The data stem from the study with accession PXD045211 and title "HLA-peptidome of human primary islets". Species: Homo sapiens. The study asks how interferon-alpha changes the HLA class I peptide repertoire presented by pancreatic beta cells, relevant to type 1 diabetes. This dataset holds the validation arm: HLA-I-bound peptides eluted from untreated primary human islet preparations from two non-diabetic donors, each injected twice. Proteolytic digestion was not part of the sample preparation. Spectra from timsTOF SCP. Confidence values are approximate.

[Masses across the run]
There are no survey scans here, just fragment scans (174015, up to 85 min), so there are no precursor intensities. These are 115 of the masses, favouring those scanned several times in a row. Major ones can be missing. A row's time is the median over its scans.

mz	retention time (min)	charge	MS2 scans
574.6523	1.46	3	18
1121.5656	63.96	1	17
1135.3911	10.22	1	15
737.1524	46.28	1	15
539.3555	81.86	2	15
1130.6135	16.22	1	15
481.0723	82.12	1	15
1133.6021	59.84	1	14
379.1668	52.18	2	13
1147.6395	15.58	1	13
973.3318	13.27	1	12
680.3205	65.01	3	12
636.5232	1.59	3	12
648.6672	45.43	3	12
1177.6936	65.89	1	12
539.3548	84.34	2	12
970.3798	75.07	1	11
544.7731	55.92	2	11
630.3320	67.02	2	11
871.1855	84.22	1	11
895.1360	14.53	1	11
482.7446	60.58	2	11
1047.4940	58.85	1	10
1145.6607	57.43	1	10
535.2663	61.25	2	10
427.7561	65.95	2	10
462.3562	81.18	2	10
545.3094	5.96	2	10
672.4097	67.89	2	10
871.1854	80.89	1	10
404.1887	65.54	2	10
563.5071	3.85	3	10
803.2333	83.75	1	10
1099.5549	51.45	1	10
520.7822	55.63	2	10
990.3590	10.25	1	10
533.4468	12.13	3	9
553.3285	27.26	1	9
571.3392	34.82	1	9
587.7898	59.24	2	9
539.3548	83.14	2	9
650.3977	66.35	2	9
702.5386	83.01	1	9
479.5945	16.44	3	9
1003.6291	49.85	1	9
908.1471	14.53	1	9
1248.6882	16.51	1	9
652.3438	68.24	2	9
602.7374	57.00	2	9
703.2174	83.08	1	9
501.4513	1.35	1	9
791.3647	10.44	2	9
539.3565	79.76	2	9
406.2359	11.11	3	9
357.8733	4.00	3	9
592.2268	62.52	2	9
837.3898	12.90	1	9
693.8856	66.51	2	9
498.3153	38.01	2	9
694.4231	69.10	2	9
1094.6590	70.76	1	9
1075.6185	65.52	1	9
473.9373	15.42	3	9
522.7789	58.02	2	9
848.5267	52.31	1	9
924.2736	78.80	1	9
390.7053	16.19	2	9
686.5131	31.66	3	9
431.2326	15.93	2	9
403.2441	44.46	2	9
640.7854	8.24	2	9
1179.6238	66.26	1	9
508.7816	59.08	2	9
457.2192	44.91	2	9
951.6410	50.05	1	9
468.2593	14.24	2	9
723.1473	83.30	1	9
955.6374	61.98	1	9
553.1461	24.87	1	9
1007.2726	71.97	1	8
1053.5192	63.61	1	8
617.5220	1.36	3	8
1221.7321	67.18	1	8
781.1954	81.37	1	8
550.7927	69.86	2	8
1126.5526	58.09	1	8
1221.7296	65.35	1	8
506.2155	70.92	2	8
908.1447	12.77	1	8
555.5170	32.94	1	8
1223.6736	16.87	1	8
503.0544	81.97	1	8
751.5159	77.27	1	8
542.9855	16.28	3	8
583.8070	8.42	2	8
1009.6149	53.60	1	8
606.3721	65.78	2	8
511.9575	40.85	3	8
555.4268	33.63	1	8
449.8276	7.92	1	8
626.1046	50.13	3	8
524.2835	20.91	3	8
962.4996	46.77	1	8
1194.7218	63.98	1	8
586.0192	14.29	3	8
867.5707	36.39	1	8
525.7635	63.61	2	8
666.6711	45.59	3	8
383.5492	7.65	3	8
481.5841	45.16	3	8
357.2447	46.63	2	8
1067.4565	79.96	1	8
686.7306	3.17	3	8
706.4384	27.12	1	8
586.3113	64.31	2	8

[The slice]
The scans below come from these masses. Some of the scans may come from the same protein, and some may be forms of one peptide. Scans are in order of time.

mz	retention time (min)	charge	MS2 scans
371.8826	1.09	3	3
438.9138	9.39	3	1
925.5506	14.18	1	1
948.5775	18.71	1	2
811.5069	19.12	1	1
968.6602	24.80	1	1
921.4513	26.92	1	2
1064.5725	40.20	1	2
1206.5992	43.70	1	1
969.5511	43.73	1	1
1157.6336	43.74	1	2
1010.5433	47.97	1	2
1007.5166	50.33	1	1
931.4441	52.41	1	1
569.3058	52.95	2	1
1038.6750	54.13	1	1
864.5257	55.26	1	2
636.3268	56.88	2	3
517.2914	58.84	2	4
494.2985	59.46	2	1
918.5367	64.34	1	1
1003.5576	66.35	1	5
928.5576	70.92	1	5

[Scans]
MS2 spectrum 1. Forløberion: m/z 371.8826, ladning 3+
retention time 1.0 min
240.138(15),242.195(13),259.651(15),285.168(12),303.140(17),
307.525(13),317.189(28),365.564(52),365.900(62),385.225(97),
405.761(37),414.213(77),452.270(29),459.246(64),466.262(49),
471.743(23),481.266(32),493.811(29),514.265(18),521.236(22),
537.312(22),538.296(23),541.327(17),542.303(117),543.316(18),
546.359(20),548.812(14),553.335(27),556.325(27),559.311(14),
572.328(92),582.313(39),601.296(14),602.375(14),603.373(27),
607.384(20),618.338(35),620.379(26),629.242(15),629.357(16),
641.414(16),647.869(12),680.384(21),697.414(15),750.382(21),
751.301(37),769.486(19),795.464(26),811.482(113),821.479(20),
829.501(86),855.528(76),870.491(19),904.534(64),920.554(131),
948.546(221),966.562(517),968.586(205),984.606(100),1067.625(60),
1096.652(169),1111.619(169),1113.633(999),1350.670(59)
Ions assigned: y2+ (303.140), y3+ (459.246), y4+ (572.328), b3+ (285.168), b4+ (414.213), b5+ (542.303), b7+ (811.482), b8+ (948.546), b8-NH3++ (466.262), a8+ (920.554), prec+ (1113.633), b5+ iso1 (543.316)
Peptide call: GRAEKIRHF
Confidence: confident

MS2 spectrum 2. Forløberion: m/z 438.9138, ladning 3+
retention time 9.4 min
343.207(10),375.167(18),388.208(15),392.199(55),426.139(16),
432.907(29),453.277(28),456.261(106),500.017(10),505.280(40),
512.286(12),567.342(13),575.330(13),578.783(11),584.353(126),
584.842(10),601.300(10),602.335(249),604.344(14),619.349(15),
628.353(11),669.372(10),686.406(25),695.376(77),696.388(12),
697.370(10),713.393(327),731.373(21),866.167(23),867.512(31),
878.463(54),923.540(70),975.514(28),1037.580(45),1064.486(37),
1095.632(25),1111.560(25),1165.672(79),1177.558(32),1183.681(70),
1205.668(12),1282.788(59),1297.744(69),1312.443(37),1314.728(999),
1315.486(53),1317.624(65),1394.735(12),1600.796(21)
Ions assigned: y3+ (392.199), y4+ (505.280), y5+ (602.335), y6+ (731.373), b4+ (456.261), b5+ (584.353), b6+ (713.393), b8+ (923.540), b9+ (1037.580), b10+ (1165.672), y3-NH3+ (375.167), b6-H2O+ (695.376), b8-H2O++ (453.277), prec-H2O+++ (432.907), prec+ (1314.728), b6-H2O+ iso1 (696.388)
Peptide call: RVAEKEPINKM
Confidence: confident

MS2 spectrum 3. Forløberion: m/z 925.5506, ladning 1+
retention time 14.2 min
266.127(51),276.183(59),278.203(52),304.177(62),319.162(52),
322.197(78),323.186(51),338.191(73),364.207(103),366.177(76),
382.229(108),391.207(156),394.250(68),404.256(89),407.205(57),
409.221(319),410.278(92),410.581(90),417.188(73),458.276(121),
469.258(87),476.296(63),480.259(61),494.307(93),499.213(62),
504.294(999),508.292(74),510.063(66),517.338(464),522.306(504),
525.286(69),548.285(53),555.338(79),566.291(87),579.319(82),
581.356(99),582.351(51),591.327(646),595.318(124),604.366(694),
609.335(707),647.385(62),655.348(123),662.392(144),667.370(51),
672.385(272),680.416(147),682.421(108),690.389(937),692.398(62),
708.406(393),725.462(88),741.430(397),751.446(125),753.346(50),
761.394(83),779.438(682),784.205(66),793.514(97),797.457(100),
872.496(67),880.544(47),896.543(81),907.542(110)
Ions assigned: y4+ (404.256), y5+ (517.338), y6+ (604.366), y7+ (741.430), b3+ (322.197), b4+ (409.221), b5+ (522.306), b6+ (609.335), b7+ (708.406), b8+ (779.438), b4-H2O+ (391.207), b5-H2O+ (504.294), b6-H2O+ (591.327), b7-H2O+ (690.389), a5+ (494.307), a7+ (680.416), a8+ (751.446), prec-H2O+ (907.542)
Peptide call: ALHSISVAK
Confidence: confident

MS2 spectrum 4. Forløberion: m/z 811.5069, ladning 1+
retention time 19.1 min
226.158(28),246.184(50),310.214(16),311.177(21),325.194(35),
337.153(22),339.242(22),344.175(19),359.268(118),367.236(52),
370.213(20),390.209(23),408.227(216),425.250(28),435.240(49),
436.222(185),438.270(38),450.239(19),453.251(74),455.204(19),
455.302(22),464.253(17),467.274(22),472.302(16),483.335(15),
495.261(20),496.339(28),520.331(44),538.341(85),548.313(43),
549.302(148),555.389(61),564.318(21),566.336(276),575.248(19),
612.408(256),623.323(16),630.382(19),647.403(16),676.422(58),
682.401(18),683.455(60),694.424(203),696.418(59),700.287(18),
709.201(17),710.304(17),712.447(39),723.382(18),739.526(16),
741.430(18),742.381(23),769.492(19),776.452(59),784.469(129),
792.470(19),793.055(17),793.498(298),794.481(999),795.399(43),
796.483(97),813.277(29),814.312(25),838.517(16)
Ions assigned: y2+ (246.184), y3+ (359.268), y5+ (555.389), y6+ (612.408), y7+ (683.455), b5+ (453.251), b6+ (566.336), b7+ (694.424), b4-NH3+ (337.153), b5-H2O+ (435.240), b5-NH3+ (436.222), b6-H2O+ (548.313), b6-NH3+ (549.302), b7-H2O+ (676.422), a5+ (425.250), a6+ (538.341), prec-H2O+ (793.498), prec-NH3+ (794.481), internal-PVI (310.214), internal-AGPV (325.194), internal-GPVI (367.236)
Peptide call: QAGPVIKV
Confidence: confident

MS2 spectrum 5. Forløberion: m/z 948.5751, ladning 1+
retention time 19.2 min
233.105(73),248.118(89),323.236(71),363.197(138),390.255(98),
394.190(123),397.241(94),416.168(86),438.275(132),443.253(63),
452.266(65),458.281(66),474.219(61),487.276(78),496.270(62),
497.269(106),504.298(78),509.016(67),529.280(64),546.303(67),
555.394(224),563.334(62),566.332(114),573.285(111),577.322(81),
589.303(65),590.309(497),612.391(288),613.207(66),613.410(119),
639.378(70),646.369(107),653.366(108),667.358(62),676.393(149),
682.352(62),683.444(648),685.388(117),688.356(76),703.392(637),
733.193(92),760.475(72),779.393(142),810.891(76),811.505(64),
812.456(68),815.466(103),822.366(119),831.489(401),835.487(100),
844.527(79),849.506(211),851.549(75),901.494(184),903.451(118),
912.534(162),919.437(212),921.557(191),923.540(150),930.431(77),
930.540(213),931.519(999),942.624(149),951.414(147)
Compared with scan 4, the neutral mass is about 137.07 Da heavier. Recurring here: scan 4's y5+ and y7+. Moved by the same mass: that scan's b5+ to 590.309 (b6+ here), b6+ to 703.392 (b7+ here), b7+ to 831.489 (b8+ here).
Ions assigned: y5+ (555.394), y6+ (612.391), y7+ (683.444), y8+ (811.505), b4+ (394.190), b6+ (590.309), b7+ (703.392), b8+ (831.489), b5-NH3+ (474.219), b6-NH3+ (573.285), b7-H2O+ (685.388), prec-H2O+ (930.540), prec-NH3+ (931.519)
Peptide call: HQAGPVIKV
Confidence: confident

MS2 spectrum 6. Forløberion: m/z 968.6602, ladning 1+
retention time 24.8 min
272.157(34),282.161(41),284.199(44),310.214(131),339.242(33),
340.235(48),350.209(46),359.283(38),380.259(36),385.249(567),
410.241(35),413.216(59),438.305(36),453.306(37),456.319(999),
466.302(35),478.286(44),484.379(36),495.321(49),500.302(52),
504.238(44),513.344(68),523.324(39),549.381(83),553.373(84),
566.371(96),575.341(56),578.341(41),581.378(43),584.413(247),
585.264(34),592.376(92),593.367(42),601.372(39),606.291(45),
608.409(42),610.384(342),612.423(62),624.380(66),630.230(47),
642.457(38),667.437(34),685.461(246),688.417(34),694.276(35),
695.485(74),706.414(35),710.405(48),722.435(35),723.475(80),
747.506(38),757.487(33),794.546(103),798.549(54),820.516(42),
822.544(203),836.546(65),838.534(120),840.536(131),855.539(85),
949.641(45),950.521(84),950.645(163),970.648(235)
Ions assigned: y4+ (456.319), y5+ (584.413), y6+ (685.461), y7+ (798.549), b3+ (284.199), b4+ (385.249), b5+ (513.344), b6+ (610.384), b7+ (723.475), b8+ (822.544), y4-H2O+ (438.305), y6-H2O+ (667.437), b5-H2O+ (495.321), b6-H2O+ (592.376), b6-NH3+ (593.367), a7+ (695.485), a8+ (794.546), prec-H2O+ (950.645), internal-PIV (310.214), internal-KPI (339.242)
Peptide call: GLLTKPIVK
Confidence: confident

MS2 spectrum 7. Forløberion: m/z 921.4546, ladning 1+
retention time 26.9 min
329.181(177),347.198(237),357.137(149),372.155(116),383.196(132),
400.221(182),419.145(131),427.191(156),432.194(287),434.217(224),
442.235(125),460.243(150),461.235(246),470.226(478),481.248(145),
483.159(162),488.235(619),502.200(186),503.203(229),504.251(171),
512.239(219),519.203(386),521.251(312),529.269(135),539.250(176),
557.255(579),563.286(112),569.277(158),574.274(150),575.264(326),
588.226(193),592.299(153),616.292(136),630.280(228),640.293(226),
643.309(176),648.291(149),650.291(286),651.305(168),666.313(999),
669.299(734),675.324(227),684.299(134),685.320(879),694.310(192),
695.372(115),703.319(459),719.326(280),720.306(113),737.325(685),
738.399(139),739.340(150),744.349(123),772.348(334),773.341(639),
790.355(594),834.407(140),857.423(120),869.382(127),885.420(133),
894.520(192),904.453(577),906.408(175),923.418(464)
Ions assigned: y3+ (347.198), y4+ (434.217), y5+ (521.251), y6+ (650.291), y7+ (737.325), b5+ (488.235), b6+ (575.264), b7+ (703.319), b8+ (790.355), y3-H2O+ (329.181), y7-H2O+ (719.326), y7-NH3+ (720.306), b4-H2O+ (383.196), b5-H2O+ (470.226), b6-H2O+ (557.255), b7-H2O+ (685.320), b8-H2O+ (772.348), b8-NH3+ (773.341), a5+ (460.243), a7+ (675.324), y6+ iso1 (651.305)
Peptide call: ALSESSQSL
Confidence: confident

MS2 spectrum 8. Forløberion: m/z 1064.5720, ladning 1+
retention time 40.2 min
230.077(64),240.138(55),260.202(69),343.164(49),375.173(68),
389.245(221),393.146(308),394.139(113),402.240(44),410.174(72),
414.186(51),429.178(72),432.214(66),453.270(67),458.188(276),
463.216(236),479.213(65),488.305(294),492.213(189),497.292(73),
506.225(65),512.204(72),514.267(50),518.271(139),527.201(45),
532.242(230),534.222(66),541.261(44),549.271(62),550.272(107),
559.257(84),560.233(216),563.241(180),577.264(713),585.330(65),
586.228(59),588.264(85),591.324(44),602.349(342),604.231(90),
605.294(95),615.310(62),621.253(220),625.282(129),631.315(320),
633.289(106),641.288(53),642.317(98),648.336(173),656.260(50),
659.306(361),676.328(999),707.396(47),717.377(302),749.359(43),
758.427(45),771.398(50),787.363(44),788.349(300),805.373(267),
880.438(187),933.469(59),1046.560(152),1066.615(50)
Ions assigned: y3+ (389.245), y4+ (488.305), y5+ (602.349), y6+ (717.377), y7+ (880.438), b4+ (463.216), b5+ (577.264), b6+ (676.328), b7+ (805.373), b8+ (933.469), y5-NH3+ (585.330), b5-H2O+ (559.257), b5-NH3+ (560.233), b6-NH3+ (659.306), b7-H2O+ (787.363), b7-NH3+ (788.349), a5+ (549.271), a6+ (648.336), prec-H2O+ (1046.560), internal-DN (230.077), internal-NVE (343.164), internal-YDN (393.146), internal-DNVE (458.188), internal-YDNV (492.213), internal-LYDN (506.225)
Peptide call: ALYDNVEKL
Confidence: confident

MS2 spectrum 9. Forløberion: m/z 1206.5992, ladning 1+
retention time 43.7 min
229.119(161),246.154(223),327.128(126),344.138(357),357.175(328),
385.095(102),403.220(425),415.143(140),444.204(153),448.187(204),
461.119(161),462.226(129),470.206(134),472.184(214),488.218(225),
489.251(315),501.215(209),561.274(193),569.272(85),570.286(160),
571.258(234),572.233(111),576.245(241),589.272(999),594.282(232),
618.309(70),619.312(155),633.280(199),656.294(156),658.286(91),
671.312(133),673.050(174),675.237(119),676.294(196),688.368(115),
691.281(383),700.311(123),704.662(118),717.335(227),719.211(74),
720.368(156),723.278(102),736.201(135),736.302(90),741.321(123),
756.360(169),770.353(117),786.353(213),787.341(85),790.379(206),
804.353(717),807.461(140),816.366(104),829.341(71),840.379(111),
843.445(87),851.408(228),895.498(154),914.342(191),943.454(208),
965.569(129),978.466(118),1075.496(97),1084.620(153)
Ions assigned: y4+ (403.220), y6+ (618.309), y9+ (978.466), b2+ (229.119), b3+ (357.175), b4+ (488.218), b5+ (589.272), b6+ (717.335), b7+ (804.353), b10+ (1075.496), b5-H2O+ (571.258), b5-NH3+ (572.233), b6-NH3+ (700.311), b7-H2O+ (786.353), b7-NH3+ (787.341), a5+ (561.274), internal-MTQS (448.187)
Peptide call: DIQMTQSPSSL
Confidence: probable

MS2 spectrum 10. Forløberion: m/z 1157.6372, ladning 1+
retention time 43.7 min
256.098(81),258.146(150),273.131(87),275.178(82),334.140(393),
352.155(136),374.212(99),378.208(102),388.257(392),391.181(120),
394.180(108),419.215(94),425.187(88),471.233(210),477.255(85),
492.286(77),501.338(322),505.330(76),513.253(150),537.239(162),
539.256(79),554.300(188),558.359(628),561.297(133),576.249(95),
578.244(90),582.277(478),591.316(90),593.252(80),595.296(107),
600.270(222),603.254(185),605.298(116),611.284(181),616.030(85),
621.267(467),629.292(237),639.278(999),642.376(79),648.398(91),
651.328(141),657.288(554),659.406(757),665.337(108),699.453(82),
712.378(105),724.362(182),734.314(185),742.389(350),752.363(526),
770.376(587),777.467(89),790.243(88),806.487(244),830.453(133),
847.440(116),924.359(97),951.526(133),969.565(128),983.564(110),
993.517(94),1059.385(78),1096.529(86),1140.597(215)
Ions assigned: y2+ (275.178), y3+ (388.257), y4+ (501.338), y5+ (558.359), y6+ (659.406), y7+ (806.487), y8+ (969.565), b3+ (352.155), b5+ (600.270), b6+ (657.288), b7+ (770.376), y6-NH3+ (642.376), y8-H2O+ (951.526), b5-H2O+ (582.277), b6-H2O+ (639.278), b7-H2O+ (752.363), b9-H2O+ (993.517), a6+ (629.292), a7+ (742.389), prec-NH3+ (1140.597)
Peptide call: STYFTGILQK
Confidence: confident

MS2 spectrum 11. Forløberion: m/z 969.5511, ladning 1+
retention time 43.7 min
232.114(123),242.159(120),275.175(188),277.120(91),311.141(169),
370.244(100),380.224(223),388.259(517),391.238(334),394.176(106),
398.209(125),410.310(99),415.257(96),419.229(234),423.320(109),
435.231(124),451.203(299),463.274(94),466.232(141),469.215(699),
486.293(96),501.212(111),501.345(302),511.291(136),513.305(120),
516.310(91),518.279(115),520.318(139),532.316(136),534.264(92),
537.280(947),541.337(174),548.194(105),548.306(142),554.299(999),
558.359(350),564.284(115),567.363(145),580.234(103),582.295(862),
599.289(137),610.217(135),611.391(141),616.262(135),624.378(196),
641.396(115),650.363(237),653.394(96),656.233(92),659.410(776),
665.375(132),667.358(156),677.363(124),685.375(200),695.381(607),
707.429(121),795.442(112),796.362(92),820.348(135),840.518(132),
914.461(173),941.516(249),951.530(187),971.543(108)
Against scan 10, the neutral mass is about 188.09 Da lighter. Shared peaks include that scan's y2+, y3+, y4+, y5+ and y6+. Shifted by that mass: that scan's b7+ to 582.295 (b5+ here).
Ions assigned: y2+ (275.175), y3+ (388.259), y4+ (501.345), y5+ (558.359), y6+ (659.410), b2+ (311.141), b4+ (469.215), b5+ (582.295), b6+ (695.381), y3-H2O+ (370.244), y5-NH3+ (541.337), y6-H2O+ (641.396), b4-H2O+ (451.203), b5-H2O+ (564.284), b6-H2O+ (677.363), a5+ (554.299), prec-H2O+ (951.530), internal-FTGI (419.229)
Peptide call: YFTGILQK
Confidence: confident

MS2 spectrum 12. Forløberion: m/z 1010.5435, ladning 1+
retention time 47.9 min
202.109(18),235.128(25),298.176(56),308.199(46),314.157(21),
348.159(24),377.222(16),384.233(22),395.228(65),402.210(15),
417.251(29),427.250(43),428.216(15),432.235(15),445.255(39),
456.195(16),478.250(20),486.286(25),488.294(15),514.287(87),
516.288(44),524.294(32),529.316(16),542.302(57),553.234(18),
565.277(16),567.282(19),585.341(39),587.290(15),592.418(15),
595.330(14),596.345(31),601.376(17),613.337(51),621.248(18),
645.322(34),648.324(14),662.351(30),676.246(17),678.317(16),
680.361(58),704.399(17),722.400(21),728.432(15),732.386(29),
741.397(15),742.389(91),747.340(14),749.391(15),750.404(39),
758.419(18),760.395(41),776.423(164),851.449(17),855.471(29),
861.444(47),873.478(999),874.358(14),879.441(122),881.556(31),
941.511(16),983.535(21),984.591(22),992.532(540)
Ions assigned: y7+ (776.423), y8+ (873.478), b2+ (235.128), b4+ (445.255), b7+ (750.404), b8+ (879.441), y7-H2O+ (758.419), y8-H2O+ (855.471), b4-H2O+ (427.250), b5-H2O+ (514.287), b7-H2O+ (732.386), b8-H2O+ (861.444), a7+ (722.400), a8+ (851.449), prec-H2O+ (992.532), internal-PIS (298.176), internal-PPI (308.199), internal-FAE (348.159), internal-PPIS (395.228), internal-PISFA (516.288), internal-PPISF (542.302), internal-PPISFA (613.337), internal-PISFAE (645.322)
Peptide call: HPPISFAEL
Confidence: confident

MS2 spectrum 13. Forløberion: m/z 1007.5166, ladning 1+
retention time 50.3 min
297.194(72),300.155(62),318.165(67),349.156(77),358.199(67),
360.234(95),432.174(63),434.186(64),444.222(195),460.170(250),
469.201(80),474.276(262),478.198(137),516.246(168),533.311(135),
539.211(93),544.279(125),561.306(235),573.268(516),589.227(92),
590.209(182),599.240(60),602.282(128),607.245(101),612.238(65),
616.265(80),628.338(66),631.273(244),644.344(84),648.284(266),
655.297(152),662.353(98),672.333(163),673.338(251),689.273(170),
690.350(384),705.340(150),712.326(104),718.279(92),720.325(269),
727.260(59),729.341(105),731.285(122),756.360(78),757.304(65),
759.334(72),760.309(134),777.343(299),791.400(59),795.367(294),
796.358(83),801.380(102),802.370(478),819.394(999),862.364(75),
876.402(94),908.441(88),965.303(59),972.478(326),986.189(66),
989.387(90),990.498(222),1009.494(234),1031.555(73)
Ions assigned: y3+ (318.165), y6+ (648.284), y7+ (795.367), y8+ (908.441), b3+ (360.234), b4+ (474.276), b5+ (561.306), b6+ (690.350), b7+ (819.394), b8+ (876.402), y3-H2O+ (300.155), y5-H2O+ (516.246), y6-NH3+ (631.273), y7-H2O+ (777.343), b5-NH3+ (544.279), b6-H2O+ (672.333), b6-NH3+ (673.338), b7-H2O+ (801.380), b7-NH3+ (802.370), a5+ (533.311), a6+ (662.353), a7+ (791.400), prec-NH3+ (990.498), internal-FNS (349.156), internal-NSEE (460.170), internal-FNSE (478.198), y7+ iso1 (796.358)
Peptide call: VLFNSEEGI
Confidence: confident

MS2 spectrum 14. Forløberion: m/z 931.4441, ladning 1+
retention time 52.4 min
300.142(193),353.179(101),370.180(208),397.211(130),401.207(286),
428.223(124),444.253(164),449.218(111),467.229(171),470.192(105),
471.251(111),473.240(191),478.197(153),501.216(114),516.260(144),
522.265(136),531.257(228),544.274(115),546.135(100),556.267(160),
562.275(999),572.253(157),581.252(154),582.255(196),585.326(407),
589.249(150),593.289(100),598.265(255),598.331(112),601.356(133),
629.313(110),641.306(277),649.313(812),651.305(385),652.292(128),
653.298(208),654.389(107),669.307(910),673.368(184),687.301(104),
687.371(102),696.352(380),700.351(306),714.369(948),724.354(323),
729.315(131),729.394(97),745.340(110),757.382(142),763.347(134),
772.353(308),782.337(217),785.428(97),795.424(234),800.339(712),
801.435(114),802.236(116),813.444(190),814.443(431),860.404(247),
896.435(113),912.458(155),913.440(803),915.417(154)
Ions assigned: y5+ (562.275), y6+ (649.313), y7+ (763.347), y8+ (860.404), b4+ (370.180), b5+ (467.229), b6+ (598.265), b7+ (669.307), b8+ (800.339), y7-H2O+ (745.340), b5-H2O+ (449.218), b6-NH3+ (581.252), b7-H2O+ (651.305), b7-NH3+ (652.292), b8-H2O+ (782.337), a7+ (641.306), a8+ (772.353), prec-H2O+ (913.440), internal-PMA (300.142)
Peptide call: APNSPMAML
Confidence: confident

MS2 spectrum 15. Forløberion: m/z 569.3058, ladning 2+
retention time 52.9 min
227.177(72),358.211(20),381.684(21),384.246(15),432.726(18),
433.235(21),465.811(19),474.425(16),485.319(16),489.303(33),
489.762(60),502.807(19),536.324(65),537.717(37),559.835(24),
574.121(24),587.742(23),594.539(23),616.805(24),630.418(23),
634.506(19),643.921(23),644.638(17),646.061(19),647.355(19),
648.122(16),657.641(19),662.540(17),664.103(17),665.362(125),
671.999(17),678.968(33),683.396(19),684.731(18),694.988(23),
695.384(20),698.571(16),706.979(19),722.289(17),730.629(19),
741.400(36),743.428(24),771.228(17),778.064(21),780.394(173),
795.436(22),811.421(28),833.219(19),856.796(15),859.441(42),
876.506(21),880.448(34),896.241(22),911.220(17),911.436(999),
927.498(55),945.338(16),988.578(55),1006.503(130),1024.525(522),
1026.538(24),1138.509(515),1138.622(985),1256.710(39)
Ions assigned: y4+ (536.324), y5+ (665.362), y6+ (780.394), y7+ (911.436), y8+ (1024.525), b2+ (227.177), b7+ (859.441), b8+ (1006.503), y5-H2O+ (647.355)
Peptide call: ILMDERTFL
Confidence: confident

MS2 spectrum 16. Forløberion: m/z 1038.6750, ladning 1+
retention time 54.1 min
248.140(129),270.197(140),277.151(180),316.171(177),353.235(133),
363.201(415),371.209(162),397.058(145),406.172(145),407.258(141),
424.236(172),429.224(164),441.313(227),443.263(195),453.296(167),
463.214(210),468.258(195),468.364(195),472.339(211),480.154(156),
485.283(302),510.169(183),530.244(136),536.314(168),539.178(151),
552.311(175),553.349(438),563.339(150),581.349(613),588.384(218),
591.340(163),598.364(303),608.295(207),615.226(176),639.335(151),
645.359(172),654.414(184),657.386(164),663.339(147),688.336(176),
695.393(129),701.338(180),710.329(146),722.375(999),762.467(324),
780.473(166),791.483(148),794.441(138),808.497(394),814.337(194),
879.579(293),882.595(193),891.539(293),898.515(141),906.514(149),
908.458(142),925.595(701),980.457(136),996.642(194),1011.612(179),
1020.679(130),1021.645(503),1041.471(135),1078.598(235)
Ions assigned: y4+ (441.313), y8+ (882.595), b2+ (270.197), b4+ (485.283), b5+ (598.364), b6+ (695.393), b7+ (808.497), b4-NH3+ (468.258), b5-NH3+ (581.349), b7-NH3+ (791.483), prec-H2O+ (1020.679), prec-NH3+ (1021.645)
Peptide call: RIQSIPLVI
Confidence: confident

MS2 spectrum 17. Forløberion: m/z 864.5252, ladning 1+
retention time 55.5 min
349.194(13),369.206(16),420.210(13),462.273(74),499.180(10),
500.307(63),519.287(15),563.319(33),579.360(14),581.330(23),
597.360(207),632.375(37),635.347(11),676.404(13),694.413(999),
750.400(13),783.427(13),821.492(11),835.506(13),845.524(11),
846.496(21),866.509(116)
Ions assigned: y5+ (500.307), y6+ (597.360), y7+ (694.413), b5+ (462.273), b6+ (519.287), b7+ (632.375), y7-H2O+ (676.404)
Peptide call: LGPPPGLLT
Confidence: possible
Competing matches: GLPPPGLTI (unlikely)
More than one peptide fits the precursor and some of the fragments.

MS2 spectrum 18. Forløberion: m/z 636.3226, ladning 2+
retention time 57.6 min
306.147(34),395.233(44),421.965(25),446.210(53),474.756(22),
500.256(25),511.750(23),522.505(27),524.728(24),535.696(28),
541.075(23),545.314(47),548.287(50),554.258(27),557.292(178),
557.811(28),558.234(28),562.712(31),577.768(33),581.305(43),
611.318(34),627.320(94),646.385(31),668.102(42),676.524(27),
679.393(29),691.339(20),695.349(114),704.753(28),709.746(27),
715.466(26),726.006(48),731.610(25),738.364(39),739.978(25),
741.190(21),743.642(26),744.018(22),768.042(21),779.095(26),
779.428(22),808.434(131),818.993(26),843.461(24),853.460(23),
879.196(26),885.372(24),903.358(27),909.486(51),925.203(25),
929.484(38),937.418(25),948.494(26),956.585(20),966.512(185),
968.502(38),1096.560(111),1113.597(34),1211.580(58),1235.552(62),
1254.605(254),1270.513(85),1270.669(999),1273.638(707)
Ions assigned: y3+ (395.233), y4+ (581.305), y5+ (695.349), y6+ (808.434), y7+ (909.486), y8+ (966.512), y9+ (1113.597), y9++ (557.292), b3+ (306.147), b7+ (691.339), y8-H2O+ (948.494), y8-H2O++ (474.756), y9-NH3+ (1096.560), y9-H2O++ (548.287), b5-H2O+ (446.210), prec-H2O++ (627.320)
Peptide call: SAFGTLNWFTK
Confidence: confident

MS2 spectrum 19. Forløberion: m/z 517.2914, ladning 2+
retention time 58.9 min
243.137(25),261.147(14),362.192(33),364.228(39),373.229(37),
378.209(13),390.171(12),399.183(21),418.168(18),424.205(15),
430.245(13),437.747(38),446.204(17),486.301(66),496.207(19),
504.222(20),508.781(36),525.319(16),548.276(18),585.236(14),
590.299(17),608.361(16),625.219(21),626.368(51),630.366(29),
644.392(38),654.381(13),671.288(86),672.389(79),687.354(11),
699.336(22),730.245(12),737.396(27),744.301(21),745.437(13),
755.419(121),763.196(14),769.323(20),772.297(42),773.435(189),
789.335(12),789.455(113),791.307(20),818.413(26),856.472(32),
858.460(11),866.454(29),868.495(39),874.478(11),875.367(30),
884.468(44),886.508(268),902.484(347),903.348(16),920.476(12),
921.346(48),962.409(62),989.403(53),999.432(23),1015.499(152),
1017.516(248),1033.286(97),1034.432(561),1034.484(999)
Ions assigned: y2+ (261.147), y3+ (362.192), y4+ (548.276), y6+ (789.455), y7+ (886.508), b3+ (373.229), b4+ (486.301), b5+ (672.389), b6+ (773.435), b7+ (902.484), y2-H2O+ (243.137), y7-H2O+ (868.495), b5-H2O+ (654.381), b6-H2O+ (755.419), b6-H2O++ (378.209), b7-H2O+ (884.468), a5+ (644.392), a6+ (745.437), a7+ (874.478), prec-NH3++ (508.781), internal-PKLW (525.319), internal-PKLWT (626.368)
Peptide call: FPKLWTEL
Confidence: confident

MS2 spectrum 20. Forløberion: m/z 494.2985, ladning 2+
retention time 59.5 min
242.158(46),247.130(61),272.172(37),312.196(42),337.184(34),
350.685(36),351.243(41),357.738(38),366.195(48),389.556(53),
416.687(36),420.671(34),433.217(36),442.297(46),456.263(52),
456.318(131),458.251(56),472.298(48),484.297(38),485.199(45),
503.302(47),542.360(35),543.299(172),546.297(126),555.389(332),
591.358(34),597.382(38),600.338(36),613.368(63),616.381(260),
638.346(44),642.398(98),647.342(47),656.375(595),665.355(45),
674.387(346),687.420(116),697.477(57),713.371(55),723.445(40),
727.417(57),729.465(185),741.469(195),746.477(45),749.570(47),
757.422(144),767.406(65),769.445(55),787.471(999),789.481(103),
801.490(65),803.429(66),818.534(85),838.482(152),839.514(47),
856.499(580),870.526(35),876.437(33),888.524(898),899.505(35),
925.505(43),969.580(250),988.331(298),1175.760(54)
Ions assigned: y2+ (247.130), y3+ (433.217), y4+ (546.297), y5+ (674.387), y6+ (787.471), y7+ (888.524), b4+ (442.297), b5+ (555.389), b6+ (741.469), b7+ (856.499), y5-H2O+ (656.375), y7-H2O+ (870.526), b6-H2O+ (723.445), b7-H2O+ (838.482), internal-TIKL (456.318), internal-KLWD (543.299)
Peptide call: VTIKLWDI
Confidence: possible
Competing matches: VTIKIWDI (possible)
The sequence fits with Ile and with Leu.

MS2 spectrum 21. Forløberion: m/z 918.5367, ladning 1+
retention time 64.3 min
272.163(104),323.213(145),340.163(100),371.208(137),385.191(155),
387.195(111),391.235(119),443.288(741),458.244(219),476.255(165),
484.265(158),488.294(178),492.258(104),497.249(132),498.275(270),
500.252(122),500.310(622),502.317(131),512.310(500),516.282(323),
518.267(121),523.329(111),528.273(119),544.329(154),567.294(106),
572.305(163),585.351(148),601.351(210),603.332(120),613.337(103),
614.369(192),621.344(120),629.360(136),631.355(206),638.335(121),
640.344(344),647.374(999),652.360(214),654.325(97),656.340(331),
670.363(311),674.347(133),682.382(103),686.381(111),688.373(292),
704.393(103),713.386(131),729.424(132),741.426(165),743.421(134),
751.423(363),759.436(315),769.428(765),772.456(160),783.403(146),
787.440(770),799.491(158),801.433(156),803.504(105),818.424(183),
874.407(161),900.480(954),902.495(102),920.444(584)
Ions assigned: y4+ (443.288), y5+ (500.310), y6+ (647.374), b3+ (272.163), b5+ (476.255), b7+ (674.347), b8+ (787.440), y6-H2O+ (629.360), b5-H2O+ (458.244), b7-H2O+ (656.340), b8-H2O+ (769.428), a8+ (759.436)
Peptide call: ATVFGPTLL
Confidence: confident

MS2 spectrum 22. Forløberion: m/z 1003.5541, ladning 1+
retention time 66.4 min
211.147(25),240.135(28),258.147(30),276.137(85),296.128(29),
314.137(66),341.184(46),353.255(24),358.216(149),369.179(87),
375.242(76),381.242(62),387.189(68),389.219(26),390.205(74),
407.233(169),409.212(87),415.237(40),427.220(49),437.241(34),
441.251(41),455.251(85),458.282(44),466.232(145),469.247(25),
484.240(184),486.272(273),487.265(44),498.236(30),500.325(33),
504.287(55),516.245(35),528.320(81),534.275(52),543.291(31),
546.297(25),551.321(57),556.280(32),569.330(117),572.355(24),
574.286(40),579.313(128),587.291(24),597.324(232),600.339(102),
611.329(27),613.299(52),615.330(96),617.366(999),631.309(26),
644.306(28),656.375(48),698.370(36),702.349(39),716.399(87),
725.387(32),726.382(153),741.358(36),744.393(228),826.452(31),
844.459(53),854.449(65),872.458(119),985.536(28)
Ions assigned: y3+ (407.233), y5+ (617.366), b3+ (258.147), b4+ (387.189), b5+ (484.240), b6+ (597.324), b7+ (744.393), b8+ (872.458), y3-H2O+ (389.219), y5-NH3+ (600.339), b4-H2O+ (369.179), b5-H2O+ (466.232), b6-H2O+ (579.313), b7-H2O+ (726.382), b8-H2O+ (854.449), a6+ (569.330), a7+ (716.399), a8+ (844.459), prec-H2O+ (985.536), internal-PI (211.147), internal-FQ (276.137), internal-SEP-H2O (296.128), internal-SEP (314.137), internal-PIF (358.216), internal-LSEP (427.220), internal-PIFQ (486.272)
Peptide call: GLSEPIFQL
Confidence: possible
Competing matches: GVTEPLFQL (possible)
More than one peptide fits the precursor and some of the fragments.

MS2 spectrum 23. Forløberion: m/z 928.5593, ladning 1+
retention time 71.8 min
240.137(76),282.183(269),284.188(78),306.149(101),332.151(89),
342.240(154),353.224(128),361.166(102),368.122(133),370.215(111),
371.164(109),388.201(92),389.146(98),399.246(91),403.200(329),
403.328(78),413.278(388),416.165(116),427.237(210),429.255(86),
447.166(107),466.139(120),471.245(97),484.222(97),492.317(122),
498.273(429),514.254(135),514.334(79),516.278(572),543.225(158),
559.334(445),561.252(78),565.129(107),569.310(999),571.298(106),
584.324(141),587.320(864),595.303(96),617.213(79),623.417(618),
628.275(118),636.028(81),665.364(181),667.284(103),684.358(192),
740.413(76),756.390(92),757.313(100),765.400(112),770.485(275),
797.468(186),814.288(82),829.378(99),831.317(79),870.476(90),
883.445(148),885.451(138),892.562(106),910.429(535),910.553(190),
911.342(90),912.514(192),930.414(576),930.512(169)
Ions assigned: y3+ (342.240), y4+ (413.278), y6+ (623.417), y7+ (770.485), b3+ (306.149), b4+ (403.200), b5+ (516.278), b6+ (587.320), b8+ (797.468), b5-H2O+ (498.273), b6-H2O+ (569.310), a6+ (559.334), prec-H2O+ (910.553), internal-PLA (282.183), internal-FPLA (429.255), internal-PLAPL (492.317)
Peptide call: ASFPLAPLL
Confidence: confident

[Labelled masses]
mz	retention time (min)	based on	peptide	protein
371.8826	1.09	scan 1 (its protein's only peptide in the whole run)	GRAEKIRHF	LIG4 (rests on one peptide)
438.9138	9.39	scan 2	RVAEKEPINKM	ABR
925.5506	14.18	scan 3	ALHSISVAK	WASHC4
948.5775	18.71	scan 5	HQAGPVIKV	RBM7
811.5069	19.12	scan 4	QAGPVIKV	RBM7
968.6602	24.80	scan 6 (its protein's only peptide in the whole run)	GLLTKPIVK	KBTBD6 (or a close relative) (rests on one peptide)
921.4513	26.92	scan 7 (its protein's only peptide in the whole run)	ALSESSQSL	SERAC1 (rests on one peptide)
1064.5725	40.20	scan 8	ALYDNVEKL	ASNS
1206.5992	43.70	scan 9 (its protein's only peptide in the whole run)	DIQMTQSPSSL	IGKV1D-16 (or a close relative) (rests on one peptide)
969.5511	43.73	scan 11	YFTGILQK	RTN1
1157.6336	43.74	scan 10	STYFTGILQK	RTN1
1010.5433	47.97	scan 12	HPPISFAEL	ABR
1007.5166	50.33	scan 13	VLFNSEEGI	ASNS
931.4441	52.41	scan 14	APNSPMAML	MITF (or a close relative)
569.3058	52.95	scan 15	ILMDERTFL	USP34
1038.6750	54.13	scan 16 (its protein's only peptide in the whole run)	RIQSIPLVI	PSMC4 (rests on one peptide)
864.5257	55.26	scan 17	LGPPPGLLT (uncertain)	-
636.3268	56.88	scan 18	SAFGTLNWFTK	ANO6
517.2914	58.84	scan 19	FPKLWTEL	USP34
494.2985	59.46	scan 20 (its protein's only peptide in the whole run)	VTIKLWDI (I or L uncertain)	ARL8A (or a close relative) (rests on one peptide)
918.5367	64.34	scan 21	ATVFGPTLL	ABR (or a close relative)
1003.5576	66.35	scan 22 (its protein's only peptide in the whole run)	GLSEPIFQL (uncertain)	MFN1, if the peptide is right (rests on one peptide)
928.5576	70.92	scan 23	ASFPLAPLL	ANO6 (or a close relative)

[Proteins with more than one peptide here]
- Scans 2, 12 and 21: 3 peptides of Active breakpoint cluster region-related protein (ABR, Q12979). These scans cover residues 781-791, 797-805 and 840-848 of its 859 residues. 1 of the peptides could also come from a close relative.
- Scans 4 and 5: 2 peptides of RNA-binding protein 7 (RBM7, Q9Y580). These scans cover residues 31-39 of its 266 residues.
- Scans 8 and 13: 2 peptides of Asparagine synthetase [glutamine-hydrolyzing] (ASNS, P08243). These scans cover residues 214-222 and 313-321 of its 561 residues.
- Scans 10 and 11: 2 peptides of Reticulon-1 (RTN1, Q16799). These scans cover residues 120-129 of its 776 residues.
- Scans 15 and 19: 2 peptides of Ubiquitin carboxyl-terminal hydrolase 34 (USP34, Q70CQ2). These scans cover residues 3185-3192 and 3220-3228 of its 3546 residues.
- Scans 18 and 23: 2 peptides of Anoctamin-6 (ANO6, Q4KMQ2). These scans cover residues 156-166 and 682-690 of its 910 residues. 1 of the peptides could also come from a close relative.